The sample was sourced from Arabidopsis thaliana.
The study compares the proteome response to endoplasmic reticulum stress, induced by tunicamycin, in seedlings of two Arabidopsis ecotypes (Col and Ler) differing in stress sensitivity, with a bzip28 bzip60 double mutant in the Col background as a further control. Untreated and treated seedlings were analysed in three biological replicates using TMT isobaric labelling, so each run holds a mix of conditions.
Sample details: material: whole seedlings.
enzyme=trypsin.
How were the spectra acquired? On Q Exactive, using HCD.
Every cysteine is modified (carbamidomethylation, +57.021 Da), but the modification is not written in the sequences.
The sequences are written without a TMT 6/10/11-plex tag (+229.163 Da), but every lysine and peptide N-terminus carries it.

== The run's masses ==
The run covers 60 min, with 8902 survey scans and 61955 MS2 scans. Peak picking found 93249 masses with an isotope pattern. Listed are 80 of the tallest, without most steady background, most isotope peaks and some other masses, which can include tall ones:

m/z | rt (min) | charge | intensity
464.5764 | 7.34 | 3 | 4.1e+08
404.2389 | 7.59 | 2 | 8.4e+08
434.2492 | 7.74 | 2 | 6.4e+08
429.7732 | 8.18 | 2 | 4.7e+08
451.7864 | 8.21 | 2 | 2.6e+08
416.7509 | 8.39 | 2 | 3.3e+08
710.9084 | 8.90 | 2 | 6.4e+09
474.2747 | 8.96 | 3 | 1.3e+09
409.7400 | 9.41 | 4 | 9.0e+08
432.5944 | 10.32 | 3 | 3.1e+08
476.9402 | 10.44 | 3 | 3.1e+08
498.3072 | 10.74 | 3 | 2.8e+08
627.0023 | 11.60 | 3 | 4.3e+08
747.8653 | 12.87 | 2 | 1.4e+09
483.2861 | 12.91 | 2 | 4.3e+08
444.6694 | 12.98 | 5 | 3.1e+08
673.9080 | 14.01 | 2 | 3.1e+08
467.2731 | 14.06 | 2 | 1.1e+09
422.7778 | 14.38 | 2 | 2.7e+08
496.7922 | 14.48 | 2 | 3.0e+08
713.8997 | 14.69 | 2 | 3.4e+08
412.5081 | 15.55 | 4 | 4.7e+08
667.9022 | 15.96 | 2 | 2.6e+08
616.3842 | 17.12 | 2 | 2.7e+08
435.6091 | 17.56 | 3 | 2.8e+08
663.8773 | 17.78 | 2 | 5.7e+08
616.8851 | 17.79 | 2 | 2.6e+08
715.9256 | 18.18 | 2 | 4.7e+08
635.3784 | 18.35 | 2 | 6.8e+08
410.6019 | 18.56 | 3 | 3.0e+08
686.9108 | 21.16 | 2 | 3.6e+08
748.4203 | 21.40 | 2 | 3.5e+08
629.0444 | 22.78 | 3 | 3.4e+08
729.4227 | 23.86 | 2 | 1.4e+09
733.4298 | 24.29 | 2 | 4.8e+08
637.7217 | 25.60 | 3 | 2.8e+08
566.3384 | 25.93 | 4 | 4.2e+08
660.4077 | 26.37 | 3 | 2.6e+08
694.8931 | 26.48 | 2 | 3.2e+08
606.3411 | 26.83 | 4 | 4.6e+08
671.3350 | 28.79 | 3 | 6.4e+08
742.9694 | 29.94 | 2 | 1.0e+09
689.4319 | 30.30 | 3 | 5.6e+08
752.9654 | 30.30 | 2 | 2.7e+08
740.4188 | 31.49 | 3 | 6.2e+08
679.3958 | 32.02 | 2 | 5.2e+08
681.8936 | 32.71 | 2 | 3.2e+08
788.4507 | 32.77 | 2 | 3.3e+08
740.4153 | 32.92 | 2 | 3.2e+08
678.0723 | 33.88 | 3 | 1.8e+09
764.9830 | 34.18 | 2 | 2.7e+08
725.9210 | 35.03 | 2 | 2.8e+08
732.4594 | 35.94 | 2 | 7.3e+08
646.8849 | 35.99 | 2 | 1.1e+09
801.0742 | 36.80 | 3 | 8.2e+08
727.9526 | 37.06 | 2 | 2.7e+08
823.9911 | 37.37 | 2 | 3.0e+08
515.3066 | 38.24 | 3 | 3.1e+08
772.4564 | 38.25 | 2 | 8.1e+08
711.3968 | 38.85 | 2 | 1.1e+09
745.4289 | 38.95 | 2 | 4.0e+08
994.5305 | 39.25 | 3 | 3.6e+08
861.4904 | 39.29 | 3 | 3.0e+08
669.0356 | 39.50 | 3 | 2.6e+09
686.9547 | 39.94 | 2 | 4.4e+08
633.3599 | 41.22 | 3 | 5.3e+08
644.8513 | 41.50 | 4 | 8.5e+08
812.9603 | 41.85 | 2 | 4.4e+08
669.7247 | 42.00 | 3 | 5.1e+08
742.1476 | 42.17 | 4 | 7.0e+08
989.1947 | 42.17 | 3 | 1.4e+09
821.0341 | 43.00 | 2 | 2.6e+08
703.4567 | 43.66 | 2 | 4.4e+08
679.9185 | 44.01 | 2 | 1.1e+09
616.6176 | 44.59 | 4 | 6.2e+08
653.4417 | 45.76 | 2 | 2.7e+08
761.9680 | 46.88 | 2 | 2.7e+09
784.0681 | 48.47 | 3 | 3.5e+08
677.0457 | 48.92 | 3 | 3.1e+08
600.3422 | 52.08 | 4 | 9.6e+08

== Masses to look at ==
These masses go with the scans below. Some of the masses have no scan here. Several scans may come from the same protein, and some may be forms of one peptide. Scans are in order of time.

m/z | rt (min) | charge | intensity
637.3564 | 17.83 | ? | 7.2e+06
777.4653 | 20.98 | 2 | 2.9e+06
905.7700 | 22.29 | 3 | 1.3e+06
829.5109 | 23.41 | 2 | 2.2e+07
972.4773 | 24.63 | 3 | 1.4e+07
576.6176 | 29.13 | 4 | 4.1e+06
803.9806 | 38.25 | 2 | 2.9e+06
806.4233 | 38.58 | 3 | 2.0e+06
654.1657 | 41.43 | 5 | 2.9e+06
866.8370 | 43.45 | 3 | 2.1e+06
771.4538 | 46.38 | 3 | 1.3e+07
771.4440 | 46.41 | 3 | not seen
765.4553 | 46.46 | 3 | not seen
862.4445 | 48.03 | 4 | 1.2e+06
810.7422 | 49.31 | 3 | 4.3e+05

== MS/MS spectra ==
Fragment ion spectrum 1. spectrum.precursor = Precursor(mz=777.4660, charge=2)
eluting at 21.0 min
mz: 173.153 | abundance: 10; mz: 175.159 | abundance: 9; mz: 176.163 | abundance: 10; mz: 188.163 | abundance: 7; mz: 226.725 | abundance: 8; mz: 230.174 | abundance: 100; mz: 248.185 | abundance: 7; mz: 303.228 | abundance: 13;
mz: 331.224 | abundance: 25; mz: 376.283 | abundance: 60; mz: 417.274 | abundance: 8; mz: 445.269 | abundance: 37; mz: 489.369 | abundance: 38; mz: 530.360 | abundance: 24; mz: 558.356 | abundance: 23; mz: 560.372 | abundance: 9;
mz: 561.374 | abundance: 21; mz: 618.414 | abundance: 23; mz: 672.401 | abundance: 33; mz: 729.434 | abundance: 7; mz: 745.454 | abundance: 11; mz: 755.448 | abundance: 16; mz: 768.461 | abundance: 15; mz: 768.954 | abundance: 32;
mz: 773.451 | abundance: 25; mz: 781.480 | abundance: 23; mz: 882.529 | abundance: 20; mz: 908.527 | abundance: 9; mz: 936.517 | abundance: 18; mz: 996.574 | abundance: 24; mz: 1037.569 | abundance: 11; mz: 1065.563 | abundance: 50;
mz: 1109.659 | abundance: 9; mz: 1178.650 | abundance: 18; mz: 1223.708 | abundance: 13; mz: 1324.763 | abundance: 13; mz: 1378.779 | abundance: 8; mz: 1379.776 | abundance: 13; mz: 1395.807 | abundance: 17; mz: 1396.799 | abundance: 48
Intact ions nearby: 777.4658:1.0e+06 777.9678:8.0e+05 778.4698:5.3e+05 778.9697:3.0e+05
Ions assigned: 376.283 y1, 489.369 y2, 618.414 y3, 781.480 y4, 882.529 y5, 996.574 y6, 1109.659 y7, 1223.708 y8, 331.224 b1, 445.269 b2, 558.356 b3, 672.401 b4, 773.451 b5, 936.517 b6, 1065.563 b7, 1178.650 b8, 303.228 a1, 417.274 a2, 530.360 a3, 745.454 a5, 908.527 a6, 1037.569 a7, 768.461 parent-H2O 2+, 768.954 parent-NH3 2+, 230.174 whole tag
Leading candidate: TNLNTYEIK
Probability: 0.99
From: Jacalin-type lectin domain-containing protein (AN1_LOCUS13031, A0A654FD41)

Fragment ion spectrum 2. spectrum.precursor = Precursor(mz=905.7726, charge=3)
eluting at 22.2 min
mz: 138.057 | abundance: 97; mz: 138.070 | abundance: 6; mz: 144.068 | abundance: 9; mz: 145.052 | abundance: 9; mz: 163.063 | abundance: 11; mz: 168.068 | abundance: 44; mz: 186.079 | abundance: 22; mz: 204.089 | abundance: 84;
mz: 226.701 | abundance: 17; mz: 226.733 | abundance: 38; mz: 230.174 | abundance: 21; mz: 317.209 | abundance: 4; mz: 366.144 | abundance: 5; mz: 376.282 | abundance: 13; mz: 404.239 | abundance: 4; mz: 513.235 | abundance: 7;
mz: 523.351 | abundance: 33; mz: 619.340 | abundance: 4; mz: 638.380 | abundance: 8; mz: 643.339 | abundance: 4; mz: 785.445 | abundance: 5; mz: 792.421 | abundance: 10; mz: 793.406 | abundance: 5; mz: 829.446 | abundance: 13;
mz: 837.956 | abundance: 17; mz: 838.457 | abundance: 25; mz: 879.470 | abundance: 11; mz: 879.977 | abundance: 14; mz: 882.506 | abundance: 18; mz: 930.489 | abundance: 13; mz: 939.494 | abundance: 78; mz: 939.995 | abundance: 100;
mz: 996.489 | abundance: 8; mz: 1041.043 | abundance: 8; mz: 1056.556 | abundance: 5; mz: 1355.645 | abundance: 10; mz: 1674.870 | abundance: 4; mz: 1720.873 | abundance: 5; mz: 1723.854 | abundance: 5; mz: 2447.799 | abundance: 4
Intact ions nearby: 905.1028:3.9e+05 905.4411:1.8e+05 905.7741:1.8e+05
Ions assigned: 376.282 y1, 523.351 y2, 638.380 y3, 785.445 y4, 882.506 y5, 1056.556 y7, 317.209 b1, 404.239 b2, 619.340 b4, 793.406 b6, 138.057 HexNAc fragment, 144.068 HexNAc fragment, 168.068 HexNAc-2H2O, 186.079 HexNAc-H2O, 204.089 HexNAc, 366.144 HexHexNAc, 837.956 Y0 2+, 939.494 Y1 2+, 1041.043 Y2 2+, 1674.870 Y0, 230.174 whole tag, 838.457 Y0 2+ 13C, 939.995 Y1 2+ 13C
Leading candidate: SSNTSSPFDFK with an N-glycan of about 1038 Da, composition not settled, taking the precursor as the M+2 isotope peak
Probability: 0.90
From: Lectin-like protein LEC (LEC, Q9LJR2)

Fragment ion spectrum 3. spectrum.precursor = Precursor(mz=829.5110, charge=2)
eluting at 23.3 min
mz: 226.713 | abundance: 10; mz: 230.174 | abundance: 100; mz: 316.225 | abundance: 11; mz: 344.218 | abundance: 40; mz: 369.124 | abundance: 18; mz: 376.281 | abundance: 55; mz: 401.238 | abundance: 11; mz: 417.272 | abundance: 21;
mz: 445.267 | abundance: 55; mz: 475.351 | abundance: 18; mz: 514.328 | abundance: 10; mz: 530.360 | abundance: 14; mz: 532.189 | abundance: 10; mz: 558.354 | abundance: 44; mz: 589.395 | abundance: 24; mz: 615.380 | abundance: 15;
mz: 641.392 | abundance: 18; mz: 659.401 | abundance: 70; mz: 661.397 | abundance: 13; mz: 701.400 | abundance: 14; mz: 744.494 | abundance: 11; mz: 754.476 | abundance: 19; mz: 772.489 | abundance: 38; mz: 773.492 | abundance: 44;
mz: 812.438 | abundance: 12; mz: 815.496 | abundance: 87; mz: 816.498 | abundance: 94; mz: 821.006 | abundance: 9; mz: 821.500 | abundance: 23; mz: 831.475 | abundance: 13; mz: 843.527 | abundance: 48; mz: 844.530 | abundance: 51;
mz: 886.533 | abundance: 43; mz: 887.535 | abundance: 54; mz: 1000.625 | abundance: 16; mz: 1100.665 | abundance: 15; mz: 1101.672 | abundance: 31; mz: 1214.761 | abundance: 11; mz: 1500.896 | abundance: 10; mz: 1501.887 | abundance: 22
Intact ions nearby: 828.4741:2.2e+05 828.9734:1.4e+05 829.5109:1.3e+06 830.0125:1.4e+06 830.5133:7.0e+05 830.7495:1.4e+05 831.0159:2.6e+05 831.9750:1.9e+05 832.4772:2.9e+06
Ions assigned: 376.281 y1, 475.351 y2, 589.395 y3, 815.496 y5, 886.533 y6, 1100.665 y8, 344.218 b1, 445.267 b2, 558.354 b3, 659.401 b4, 772.489 b5, 843.527 b6, 641.392 b4-H2O, 754.476 b5-H2O, 316.225 a1, 417.272 a2, 530.360 a3, 744.494 a5, 230.174 whole tag, 844.530 b6 13C
Leading candidate: NTITIAPENVK
Probability: 0.99
From: Lectin-like protein LEC (LEC, Q9LJR2)

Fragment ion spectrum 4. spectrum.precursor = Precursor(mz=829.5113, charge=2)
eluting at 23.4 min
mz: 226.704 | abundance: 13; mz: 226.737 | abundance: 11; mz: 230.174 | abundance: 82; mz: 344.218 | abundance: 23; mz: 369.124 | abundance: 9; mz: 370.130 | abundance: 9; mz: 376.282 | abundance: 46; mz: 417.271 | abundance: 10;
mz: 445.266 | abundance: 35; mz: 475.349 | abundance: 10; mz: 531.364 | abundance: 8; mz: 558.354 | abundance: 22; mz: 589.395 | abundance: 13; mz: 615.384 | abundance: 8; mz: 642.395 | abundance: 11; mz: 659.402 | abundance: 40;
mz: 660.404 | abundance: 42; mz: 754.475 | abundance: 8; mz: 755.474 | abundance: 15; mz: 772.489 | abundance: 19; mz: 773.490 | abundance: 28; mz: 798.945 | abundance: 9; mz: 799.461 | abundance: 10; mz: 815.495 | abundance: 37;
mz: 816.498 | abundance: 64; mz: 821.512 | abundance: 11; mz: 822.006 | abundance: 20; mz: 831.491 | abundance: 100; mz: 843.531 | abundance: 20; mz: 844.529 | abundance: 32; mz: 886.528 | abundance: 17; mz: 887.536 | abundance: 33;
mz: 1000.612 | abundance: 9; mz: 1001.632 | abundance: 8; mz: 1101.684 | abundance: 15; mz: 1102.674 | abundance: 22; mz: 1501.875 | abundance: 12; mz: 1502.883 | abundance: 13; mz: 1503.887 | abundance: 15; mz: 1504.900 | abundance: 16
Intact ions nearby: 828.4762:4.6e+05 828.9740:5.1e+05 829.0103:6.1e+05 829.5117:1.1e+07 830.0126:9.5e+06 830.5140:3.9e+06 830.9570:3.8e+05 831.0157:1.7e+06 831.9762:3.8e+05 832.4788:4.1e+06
Same precursor as scan 3 and at about the same time. Shared peaks include that scan's b4, b5, b6, y1, y2, y3, y5 and y6.
Ions assigned: 376.282 y1, 475.349 y2, 589.395 y3, 815.495 y5, 886.528 y6, 344.218 b1, 445.266 b2, 558.354 b3, 659.402 b4, 772.489 b5, 843.531 b6, 754.475 b5-H2O, 417.271 a2, 230.174 whole tag
Leading candidate: NTITIAPENVK
Probability: 0.99
From: Lectin-like protein LEC (LEC, Q9LJR2)

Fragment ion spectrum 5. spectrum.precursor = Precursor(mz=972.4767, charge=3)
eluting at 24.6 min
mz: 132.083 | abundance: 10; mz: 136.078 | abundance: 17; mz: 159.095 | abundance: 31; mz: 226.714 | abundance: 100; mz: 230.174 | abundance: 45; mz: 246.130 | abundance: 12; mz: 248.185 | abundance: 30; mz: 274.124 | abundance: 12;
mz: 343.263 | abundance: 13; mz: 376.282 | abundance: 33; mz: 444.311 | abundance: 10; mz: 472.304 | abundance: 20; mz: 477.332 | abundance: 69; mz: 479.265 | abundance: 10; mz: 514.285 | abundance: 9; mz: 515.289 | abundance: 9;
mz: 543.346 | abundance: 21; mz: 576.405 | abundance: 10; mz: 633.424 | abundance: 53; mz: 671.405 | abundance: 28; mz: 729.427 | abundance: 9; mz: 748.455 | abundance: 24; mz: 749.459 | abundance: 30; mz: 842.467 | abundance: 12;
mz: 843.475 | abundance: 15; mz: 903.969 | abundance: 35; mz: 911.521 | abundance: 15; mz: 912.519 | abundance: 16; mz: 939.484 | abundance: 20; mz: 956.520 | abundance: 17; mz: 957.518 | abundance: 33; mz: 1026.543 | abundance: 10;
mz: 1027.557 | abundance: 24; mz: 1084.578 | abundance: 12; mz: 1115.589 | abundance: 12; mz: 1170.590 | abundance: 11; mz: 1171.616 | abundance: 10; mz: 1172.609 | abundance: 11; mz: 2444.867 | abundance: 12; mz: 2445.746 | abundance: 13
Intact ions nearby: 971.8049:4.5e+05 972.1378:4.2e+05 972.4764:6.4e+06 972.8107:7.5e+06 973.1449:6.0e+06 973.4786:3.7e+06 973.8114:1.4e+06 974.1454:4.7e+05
Ions assigned: 376.282 y1, 477.332 y2, 576.405 y3, 633.424 y4, 748.455 y5, 911.521 y6, 1026.543 y7, 1170.590 y9, 343.263 b1, 472.304 b2, 543.346 b3, 671.405 b4, 842.467 b6, 956.520 b7, 1027.557 b8, 1084.578 b9, 939.484 b7-NH3, 444.311 a2, 246.130 internal SW-CO, 274.124 internal SW, 136.078 imm Y, 159.095 imm W, 230.174 whole tag, 912.519 y6 13C
Leading candidate: LEAQGNNAGGTSWDDGSDYDGVTK
Probability: 0.99
From: Jacalin-type lectin domain-containing protein (AN1_LOCUS13031, A0A654FD41)

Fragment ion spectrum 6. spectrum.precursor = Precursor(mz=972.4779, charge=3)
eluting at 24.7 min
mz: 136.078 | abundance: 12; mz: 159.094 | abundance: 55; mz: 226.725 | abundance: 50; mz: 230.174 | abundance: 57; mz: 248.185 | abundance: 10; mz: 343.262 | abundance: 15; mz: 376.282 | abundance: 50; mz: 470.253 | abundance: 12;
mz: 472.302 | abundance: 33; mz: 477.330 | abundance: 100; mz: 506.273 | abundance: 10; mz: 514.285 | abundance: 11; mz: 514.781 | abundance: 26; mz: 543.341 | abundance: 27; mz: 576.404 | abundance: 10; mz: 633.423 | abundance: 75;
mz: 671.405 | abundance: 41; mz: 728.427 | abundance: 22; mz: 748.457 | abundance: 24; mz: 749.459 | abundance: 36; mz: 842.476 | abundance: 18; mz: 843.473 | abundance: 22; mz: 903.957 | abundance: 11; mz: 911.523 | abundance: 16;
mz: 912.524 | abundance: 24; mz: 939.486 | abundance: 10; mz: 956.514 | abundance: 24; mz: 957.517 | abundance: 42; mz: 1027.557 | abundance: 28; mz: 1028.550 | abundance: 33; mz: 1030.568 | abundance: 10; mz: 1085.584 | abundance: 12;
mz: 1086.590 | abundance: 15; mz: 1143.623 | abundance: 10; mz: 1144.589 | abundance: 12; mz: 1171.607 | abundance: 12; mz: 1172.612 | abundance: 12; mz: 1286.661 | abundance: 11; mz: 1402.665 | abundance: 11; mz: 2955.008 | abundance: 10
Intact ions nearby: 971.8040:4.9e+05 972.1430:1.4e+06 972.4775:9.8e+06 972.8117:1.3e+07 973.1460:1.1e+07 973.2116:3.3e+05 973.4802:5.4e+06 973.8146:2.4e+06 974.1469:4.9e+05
The same precursor as scan 5 and at about the same time. Recurring here: scan 5's b7, b8, y1, y2, y3, y4, y5 and y6.
Ions assigned: 376.282 y1, 477.330 y2, 576.404 y3, 633.423 y4, 748.457 y5, 911.523 y6, 343.262 b1, 472.302 b2, 543.341 b3, 671.405 b4, 728.427 b5, 842.476 b6, 956.514 b7, 1027.557 b8, 939.486 b7-NH3, 136.078 imm Y, 159.094 imm W, 230.174 whole tag, 1028.550 b8 13C
Leading candidate: LEAQGNNAGGTSWDDGSDYDGVTK
Probability: 0.99
From: Jacalin-type lectin domain-containing protein (AN1_LOCUS13031, A0A654FD41)

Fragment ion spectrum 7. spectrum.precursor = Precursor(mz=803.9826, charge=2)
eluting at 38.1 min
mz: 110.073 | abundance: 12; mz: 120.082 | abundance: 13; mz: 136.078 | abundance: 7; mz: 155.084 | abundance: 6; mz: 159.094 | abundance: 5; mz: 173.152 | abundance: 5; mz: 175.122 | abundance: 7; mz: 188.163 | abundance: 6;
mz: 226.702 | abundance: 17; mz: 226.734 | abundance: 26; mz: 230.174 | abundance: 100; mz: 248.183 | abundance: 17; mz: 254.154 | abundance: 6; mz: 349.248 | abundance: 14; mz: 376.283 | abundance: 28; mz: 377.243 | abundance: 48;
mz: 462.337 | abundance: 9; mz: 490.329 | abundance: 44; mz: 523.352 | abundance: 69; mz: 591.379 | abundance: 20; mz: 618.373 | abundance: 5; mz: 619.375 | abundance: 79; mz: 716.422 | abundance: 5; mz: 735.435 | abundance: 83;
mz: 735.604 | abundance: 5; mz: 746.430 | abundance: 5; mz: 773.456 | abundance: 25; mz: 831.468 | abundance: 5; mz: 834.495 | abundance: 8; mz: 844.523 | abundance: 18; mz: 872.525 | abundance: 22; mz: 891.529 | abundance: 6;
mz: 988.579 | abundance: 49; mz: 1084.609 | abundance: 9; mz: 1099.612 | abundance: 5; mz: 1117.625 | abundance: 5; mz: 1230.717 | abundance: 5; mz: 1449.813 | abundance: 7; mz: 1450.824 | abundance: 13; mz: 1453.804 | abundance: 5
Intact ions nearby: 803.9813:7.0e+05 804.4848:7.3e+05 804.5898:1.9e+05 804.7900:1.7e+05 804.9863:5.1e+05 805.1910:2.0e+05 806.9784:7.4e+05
Ions assigned: 376.283 y1, 523.352 y2, 735.435 y4, 834.495 y5, 891.529 y6, 988.579 y7, 1117.625 y8, 1230.717 y9, 377.243 b1, 490.329 b2, 619.375 b3, 716.422 b4, 773.456 b5, 872.525 b6, 1084.609 b8, 1099.612 y8-H2O, 349.248 a1, 462.337 a2, 591.379 a3, 844.523 a6, 155.084 internal PG, 254.154 internal PGV, 120.082 imm F, 230.174 whole tag
Leading candidate: FLEPGVPDFK
Probability: 0.99
From: Cytochrome P450 84A1 (CYP84A1, Q42600)

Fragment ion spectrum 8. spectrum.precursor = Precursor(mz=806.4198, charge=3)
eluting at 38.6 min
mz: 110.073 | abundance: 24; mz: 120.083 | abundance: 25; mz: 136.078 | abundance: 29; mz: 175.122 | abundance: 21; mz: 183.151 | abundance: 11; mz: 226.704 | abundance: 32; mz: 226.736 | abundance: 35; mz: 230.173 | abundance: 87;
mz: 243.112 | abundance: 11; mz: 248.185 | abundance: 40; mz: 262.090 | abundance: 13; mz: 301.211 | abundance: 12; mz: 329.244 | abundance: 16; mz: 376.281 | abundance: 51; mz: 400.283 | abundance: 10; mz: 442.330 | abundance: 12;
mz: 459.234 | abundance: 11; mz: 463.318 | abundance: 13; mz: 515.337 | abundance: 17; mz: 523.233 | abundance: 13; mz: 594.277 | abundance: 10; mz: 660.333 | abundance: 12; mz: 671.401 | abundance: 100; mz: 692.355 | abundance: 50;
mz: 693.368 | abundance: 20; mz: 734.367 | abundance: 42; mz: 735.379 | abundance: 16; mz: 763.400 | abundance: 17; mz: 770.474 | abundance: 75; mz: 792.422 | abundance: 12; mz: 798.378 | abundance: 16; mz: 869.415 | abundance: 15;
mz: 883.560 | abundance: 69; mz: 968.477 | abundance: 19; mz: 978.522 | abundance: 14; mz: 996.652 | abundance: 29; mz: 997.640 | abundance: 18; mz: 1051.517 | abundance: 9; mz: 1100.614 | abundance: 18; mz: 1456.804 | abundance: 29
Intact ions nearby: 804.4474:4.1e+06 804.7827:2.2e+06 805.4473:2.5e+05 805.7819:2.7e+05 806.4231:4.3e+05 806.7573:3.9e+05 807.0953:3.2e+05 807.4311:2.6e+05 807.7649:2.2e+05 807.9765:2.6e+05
Ions assigned: 175.122 y1, 594.277 y6, 798.378 y8, 869.415 y9, 329.244 b1, 442.330 b2, 671.401 b4, 770.474 b5, 883.560 b6, 996.652 b7, 459.234 y5-CH4SO, 734.367 y8-CH4SO, 968.477 y10-CH4SO, 243.112 internal QN, 262.090 internal NM(ox), 120.083 imm F, 136.078 imm Y, 230.173 whole tag, 735.379 y8-CH4SO 13C, 997.640 b7 13C
Leading candidate: VLNDVLLQNM(ox)YAGFAGSM(ox)GR
Probability: 0.99
From: Lectin-like protein LEC (LEC, Q9LJR2)

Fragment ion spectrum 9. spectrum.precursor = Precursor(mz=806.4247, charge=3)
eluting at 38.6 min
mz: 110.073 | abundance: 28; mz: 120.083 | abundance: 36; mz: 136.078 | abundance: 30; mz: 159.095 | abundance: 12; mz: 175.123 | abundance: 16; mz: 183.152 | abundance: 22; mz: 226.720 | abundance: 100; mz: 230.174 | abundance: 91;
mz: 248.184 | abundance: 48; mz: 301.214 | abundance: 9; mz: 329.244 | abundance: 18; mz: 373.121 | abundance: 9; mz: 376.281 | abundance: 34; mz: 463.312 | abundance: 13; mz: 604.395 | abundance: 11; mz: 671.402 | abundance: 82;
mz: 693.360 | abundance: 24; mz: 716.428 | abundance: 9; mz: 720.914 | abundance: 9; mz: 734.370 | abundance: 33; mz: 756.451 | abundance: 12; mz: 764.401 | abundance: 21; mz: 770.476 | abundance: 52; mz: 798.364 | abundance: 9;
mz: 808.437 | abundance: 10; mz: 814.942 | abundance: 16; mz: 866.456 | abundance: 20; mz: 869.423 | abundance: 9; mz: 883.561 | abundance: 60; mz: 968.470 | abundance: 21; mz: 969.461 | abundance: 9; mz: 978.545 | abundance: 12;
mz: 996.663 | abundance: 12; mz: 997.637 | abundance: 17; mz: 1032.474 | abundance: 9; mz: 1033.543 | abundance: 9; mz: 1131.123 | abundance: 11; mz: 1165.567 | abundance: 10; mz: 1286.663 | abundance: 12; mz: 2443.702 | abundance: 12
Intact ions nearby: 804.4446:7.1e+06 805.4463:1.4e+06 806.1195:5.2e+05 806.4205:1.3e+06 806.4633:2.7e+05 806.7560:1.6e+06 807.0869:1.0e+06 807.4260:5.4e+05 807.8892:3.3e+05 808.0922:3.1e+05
Same precursor as scan 8 and at about the same time. Recurring here: that scan's b1, b4, b5, b6, y1 and y8.
Ions assigned: 175.123 y1, 798.364 y8, 1032.474 y10, 329.244 b1, 671.402 b4, 770.476 b5, 883.561 b6, 734.370 y8-CH4SO, 968.470 y10-CH4SO, 120.083 imm F, 136.078 imm Y, 230.174 whole tag, 969.461 y10-CH4SO 13C
Leading candidate: VLNDVLLQNM(ox)YAGFAGSM(ox)GR
Probability: 0.90
From: Lectin-like protein LEC (LEC, Q9LJR2)

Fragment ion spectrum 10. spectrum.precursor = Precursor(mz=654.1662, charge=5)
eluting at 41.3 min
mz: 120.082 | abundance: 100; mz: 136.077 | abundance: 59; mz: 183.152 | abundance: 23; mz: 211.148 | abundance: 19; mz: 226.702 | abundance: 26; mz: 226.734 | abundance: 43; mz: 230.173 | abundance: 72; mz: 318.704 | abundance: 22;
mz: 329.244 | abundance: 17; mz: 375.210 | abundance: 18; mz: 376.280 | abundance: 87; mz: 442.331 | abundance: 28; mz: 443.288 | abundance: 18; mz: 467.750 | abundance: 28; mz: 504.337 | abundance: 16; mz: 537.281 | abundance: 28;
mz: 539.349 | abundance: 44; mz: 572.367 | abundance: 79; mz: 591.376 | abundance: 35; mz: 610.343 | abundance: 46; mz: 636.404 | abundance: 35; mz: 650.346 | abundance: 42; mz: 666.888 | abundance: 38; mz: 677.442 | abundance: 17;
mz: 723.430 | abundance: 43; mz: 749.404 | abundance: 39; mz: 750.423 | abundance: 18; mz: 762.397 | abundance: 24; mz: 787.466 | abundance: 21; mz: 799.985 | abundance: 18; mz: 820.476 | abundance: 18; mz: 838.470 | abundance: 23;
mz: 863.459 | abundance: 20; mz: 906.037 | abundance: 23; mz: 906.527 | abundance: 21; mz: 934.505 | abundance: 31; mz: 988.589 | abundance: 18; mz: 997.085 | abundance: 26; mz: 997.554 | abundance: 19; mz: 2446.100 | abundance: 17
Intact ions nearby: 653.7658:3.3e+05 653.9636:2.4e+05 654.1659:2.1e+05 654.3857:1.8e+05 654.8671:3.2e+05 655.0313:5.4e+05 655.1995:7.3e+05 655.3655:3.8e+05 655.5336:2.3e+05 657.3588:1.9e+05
Ions assigned: 376.280 y1, 504.337 y2, 591.376 y3, 820.476 y5, 988.589 y7, 650.346 b4, 749.404 b5, 863.459 b6, 934.505 b7, 136.077 imm Y, 230.173 whole tag
Leading candidate: AGEYVNAIGAYLAPSGTTPLTPATQSQK selected as M+2
Probability: 0.90
From: Jacalin-type lectin domain-containing protein (AN1_LOCUS13031, A0A654FD41)

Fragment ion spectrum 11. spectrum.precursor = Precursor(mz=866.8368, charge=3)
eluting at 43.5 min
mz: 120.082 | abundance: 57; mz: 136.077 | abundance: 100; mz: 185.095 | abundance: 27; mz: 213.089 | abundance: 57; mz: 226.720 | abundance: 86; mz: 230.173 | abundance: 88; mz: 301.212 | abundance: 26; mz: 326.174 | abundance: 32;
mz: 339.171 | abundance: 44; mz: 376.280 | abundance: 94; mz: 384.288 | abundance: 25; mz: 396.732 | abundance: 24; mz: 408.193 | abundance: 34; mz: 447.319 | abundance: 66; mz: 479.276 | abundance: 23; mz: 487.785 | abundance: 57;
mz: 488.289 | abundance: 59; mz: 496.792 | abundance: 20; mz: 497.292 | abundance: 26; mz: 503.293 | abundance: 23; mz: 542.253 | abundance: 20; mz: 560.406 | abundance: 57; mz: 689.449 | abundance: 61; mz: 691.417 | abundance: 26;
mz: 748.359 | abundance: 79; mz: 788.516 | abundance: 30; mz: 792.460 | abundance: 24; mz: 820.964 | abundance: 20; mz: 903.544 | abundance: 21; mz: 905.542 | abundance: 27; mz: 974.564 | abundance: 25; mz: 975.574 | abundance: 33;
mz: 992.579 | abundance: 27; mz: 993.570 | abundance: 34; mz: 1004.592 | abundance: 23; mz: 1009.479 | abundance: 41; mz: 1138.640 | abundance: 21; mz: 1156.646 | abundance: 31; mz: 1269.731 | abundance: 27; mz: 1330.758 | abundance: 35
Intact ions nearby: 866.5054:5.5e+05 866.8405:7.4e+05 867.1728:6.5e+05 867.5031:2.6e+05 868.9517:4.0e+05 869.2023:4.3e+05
Ions assigned: none
Leading candidate: no confident match

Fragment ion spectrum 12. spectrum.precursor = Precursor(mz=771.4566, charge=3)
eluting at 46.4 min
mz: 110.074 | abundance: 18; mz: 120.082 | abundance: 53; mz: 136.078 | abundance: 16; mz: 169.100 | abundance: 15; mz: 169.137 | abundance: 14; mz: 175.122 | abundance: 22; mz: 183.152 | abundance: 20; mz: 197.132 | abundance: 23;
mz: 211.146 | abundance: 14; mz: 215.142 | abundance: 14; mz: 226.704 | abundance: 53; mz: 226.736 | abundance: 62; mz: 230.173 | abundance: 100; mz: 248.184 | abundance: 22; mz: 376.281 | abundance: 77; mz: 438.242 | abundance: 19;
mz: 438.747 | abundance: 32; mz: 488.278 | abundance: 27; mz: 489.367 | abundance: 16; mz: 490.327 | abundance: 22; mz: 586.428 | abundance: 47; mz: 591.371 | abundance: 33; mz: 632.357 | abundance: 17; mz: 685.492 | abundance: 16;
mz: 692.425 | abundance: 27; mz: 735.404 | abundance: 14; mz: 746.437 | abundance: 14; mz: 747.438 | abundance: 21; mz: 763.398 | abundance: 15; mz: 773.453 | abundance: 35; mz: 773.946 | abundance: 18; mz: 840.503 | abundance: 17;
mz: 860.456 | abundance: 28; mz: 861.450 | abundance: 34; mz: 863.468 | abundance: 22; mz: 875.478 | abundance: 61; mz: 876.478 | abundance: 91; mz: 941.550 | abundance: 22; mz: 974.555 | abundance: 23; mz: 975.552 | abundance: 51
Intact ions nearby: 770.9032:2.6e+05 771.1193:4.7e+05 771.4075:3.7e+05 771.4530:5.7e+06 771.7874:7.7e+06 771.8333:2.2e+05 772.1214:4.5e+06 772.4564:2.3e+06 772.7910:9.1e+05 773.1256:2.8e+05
Ions assigned: 376.281 y1, 490.327 y2, 591.371 y3, 692.425 y4, 746.437 b5, 875.478 b6, 974.555 b7, 120.082 imm F, 230.173 whole tag
Leading candidate: SLSTQEVITALTFTTNK
Probability: 0.90
From: Jacalin-type lectin domain-containing protein (AN1_LOCUS13031, A0A654FD41)

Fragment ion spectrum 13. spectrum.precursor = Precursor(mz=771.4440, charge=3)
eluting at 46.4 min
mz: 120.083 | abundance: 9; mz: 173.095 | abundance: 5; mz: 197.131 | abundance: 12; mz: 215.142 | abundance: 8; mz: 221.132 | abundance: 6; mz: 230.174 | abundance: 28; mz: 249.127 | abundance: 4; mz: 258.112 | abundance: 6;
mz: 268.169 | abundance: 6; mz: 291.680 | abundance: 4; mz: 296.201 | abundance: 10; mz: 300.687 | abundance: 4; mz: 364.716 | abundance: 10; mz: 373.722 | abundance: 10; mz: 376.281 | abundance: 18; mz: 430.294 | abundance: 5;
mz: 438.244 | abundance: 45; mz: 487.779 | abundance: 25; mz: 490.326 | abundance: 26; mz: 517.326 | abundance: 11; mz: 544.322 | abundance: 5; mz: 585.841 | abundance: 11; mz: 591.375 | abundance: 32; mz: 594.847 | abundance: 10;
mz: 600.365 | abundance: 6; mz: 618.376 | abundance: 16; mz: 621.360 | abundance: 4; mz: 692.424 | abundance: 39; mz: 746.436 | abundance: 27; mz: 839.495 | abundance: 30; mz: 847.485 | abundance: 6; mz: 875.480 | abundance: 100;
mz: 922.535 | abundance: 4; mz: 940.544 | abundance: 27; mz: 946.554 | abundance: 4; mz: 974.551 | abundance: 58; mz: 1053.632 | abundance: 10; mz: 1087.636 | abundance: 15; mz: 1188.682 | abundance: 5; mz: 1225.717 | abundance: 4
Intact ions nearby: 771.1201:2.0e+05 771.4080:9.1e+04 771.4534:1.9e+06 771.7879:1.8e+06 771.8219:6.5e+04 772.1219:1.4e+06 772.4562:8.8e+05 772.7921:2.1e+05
The same precursor as scan 12 and at about the same time. Recurring here: that scan's b5, b6, b7, y1, y2, y3 and y4.
Ions assigned: 376.281 y1, 490.326 y2, 591.375 y3, 692.424 y4, 839.495 y5, 940.544 y6, 1053.632 y7, 1225.717 y9, 430.294 b2, 517.326 b3, 618.376 b4, 746.436 b5, 875.480 b6, 974.551 b7, 1087.636 b8, 1188.682 b9, 922.535 y6-H2O, 600.365 b4-H2O, 847.485 a6, 946.554 a7, 173.095 internal TA, 197.131 internal IT-H2O, 215.142 internal IT, 221.132 internal TF-CO, 249.127 internal TF, 258.112 internal QE, 120.083 imm F, 230.174 whole tag
Leading candidate: SLSTQEVITALTFTTNK
Probability: 0.90
From: Jacalin-type lectin domain-containing protein (AN1_LOCUS13031, A0A654FD41)

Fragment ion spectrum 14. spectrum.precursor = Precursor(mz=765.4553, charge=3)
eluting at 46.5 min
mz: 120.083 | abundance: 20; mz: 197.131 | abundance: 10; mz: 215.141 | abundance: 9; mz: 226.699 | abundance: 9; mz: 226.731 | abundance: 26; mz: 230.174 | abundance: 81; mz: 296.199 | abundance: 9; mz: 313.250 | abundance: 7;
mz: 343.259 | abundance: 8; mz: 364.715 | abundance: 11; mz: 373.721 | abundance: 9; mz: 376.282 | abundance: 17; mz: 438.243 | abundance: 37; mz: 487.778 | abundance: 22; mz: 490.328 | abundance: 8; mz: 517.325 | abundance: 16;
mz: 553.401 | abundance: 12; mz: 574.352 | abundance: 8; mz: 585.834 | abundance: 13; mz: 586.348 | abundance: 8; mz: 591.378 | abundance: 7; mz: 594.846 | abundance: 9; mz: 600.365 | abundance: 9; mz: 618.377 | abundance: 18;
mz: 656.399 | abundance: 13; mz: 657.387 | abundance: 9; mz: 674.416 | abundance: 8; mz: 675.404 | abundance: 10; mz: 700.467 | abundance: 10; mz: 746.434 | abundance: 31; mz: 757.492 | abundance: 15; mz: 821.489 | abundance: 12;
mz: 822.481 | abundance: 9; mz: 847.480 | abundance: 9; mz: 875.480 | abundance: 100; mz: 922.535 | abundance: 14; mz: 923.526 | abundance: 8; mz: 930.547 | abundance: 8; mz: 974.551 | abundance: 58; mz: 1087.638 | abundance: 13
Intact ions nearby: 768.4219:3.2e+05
Against scan 13, the neutral mass is about 17.97 Da lighter. The peaks in common include scan 13's b4, b5, b6, b7, b8, y1, y2 and y3.
Ions assigned: 376.282 y1, 490.328 y2, 591.378 y3, 674.416 y4, 821.489 y5, 922.535 y6, 517.325 b3, 618.377 b4, 746.434 b5, 875.480 b6, 974.551 b7, 1087.638 b8, 574.352 y3-NH3, 656.399 y4-H2O, 657.387 y4-NH3, 600.365 b4-H2O, 847.480 a6, 197.131 internal IT-H2O, 215.141 internal IT, 120.083 imm F, 230.174 whole tag, 822.481 y5 13C, 923.526 y6 13C
Leading candidate: SLSTQEVITALTFT(-h2o)TNK
Probability: 0.90
From: Jacalin-type lectin domain-containing protein (AN1_LOCUS13031, A0A654FD41)

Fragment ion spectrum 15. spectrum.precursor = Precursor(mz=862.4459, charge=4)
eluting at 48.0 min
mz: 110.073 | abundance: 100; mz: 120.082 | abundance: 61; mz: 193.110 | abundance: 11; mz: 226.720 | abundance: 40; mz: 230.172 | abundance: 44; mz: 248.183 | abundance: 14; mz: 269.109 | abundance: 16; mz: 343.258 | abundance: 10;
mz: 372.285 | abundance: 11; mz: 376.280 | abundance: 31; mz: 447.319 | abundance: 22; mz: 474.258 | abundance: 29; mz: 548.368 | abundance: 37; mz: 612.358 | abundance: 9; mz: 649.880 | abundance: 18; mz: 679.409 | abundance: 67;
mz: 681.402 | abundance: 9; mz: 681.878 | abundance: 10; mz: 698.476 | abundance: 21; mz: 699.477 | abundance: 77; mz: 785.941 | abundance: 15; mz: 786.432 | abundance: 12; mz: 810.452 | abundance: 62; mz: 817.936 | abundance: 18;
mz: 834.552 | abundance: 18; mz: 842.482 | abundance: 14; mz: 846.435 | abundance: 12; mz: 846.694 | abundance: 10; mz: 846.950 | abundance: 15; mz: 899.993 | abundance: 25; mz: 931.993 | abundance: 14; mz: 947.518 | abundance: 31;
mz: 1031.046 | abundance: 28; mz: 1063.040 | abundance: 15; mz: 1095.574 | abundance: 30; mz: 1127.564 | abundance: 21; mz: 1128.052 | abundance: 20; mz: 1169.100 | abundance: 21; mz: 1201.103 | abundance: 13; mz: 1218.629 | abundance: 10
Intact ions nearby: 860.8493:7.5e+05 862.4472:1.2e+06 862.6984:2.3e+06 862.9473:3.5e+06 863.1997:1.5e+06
Ions assigned: 376.280 y1, 447.319 y2, 548.368 y3, 679.409 y4, 810.452 y5, 947.518 y6, 474.258 y6 2+, 681.878 b8 2+, 817.936 b12 2+, 931.993 b14 2+, 1063.040 b16 2+, 1127.564 b17 2+, 1201.103 b18 2+, 612.358 b4-CH4SO, 269.109 internal HM, 110.073 imm H, 120.082 imm F, 230.172 whole tag, 1128.052 b17 2+ 13C
Leading candidate: M(ox)IADVDKDGSGAIDFDEFVHMMTAK
Probability: 0.99
From: Probable calcium-binding protein CML20 (CML20, O82659)

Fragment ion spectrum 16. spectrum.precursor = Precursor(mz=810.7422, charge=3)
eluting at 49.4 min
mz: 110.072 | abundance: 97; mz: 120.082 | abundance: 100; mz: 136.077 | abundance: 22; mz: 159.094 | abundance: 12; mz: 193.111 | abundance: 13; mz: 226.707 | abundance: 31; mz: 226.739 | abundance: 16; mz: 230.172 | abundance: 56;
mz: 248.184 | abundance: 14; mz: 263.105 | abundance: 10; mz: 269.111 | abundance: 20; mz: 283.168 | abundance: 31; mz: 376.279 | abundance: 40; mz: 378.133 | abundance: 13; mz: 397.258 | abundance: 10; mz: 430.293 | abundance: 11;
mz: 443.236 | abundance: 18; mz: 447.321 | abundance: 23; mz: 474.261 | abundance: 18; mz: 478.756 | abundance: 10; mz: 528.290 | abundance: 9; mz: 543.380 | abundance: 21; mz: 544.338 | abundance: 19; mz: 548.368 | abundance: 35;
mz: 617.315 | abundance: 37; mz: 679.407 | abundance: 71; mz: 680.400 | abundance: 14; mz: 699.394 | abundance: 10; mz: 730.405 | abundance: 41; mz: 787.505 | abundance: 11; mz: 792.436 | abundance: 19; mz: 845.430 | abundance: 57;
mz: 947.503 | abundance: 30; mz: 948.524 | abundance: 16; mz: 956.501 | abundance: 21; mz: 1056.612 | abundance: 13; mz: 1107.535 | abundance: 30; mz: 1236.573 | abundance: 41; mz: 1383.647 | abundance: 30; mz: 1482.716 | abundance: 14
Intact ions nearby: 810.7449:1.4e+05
Ions assigned: 376.279 y1, 447.321 y2, 548.368 y3, 679.407 y4, 947.503 y6, 474.261 y6 2+, 617.315 b5, 730.405 b6, 845.430 b7, 1107.535 b9, 1236.573 b10, 1383.647 b11, 1482.716 b12, 430.293 y2-NH3, 792.436 y5-H2O, 263.105 internal DF, 269.111 internal HM, 378.133 internal DFD, 110.072 imm H, 120.082 imm F, 230.172 whole tag, 680.400 y4 13C
Leading candidate: DGSGAIDFDEFVHMMTAK selected as M+1
Probability: 0.99
From: Probable calcium-binding protein CML20 (CML20, O82659)

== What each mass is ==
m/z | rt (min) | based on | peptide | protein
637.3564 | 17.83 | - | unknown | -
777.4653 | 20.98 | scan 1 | TNLNTYEIK | Jacalin-type lectin domain-containing protein (A0A654FD41)
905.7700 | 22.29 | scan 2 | SSNTSSPFDFK, glycosylated (about 1038 Da of glycan, composition uncertain), taking the precursor as the M+2 isotope peak | LEC
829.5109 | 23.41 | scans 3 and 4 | NTITIAPENVK | LEC
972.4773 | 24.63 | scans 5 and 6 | LEAQGNNAGGTSWDDGSDYDGVTK | Jacalin-type lectin domain-containing protein (A0A654FD41)
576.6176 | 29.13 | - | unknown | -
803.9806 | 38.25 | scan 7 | FLEPGVPDFK | CYP84A1
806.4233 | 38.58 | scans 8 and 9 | VLNDVLLQNM(ox)YAGFAGSM(ox)GR | LEC
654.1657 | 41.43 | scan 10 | AGEYVNAIGAYLAPSGTTPLTPATQSQK selected as M+2 | Jacalin-type lectin domain-containing protein (A0A654FD41)
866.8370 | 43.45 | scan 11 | unknown | -
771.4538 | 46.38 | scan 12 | SLSTQEVITALTFTTNK | Jacalin-type lectin domain-containing protein (A0A654FD41)
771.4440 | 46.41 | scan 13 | SLSTQEVITALTFTTNK | Jacalin-type lectin domain-containing protein (A0A654FD41)
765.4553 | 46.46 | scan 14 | SLSTQEVITALTFT(-h2o)TNK | Jacalin-type lectin domain-containing protein (A0A654FD41)
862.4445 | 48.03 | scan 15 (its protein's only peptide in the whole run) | M(ox)IADVDKDGSGAIDFDEFVHMMTAK | CML20 (rests on one peptide)
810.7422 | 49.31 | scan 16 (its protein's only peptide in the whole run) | DGSGAIDFDEFVHMMTAK selected as M+1 | CML20 (rests on one peptide)

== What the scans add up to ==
- Scans 1, 5, 6, 10, 12, 13 and 14: 4 peptides of Jacalin-type lectin domain-containing protein (AN1_LOCUS13031, A0A654FD41). These scans cover residues 67-83, 247-270, 337-345 and 526-553 of its 696 residues.
- Scans 2, 3, 4, 8 and 9: 3 peptides of Lectin-like protein LEC (LEC, Q9LJR2). These scans cover residues 77-87, 216-226 and 238-257 of its 271 residues.
- Scans 15 and 16: 2 peptides of Probable calcium-binding protein CML20 (CML20, O82659). These scans cover residues 67-91 of its 169 residues.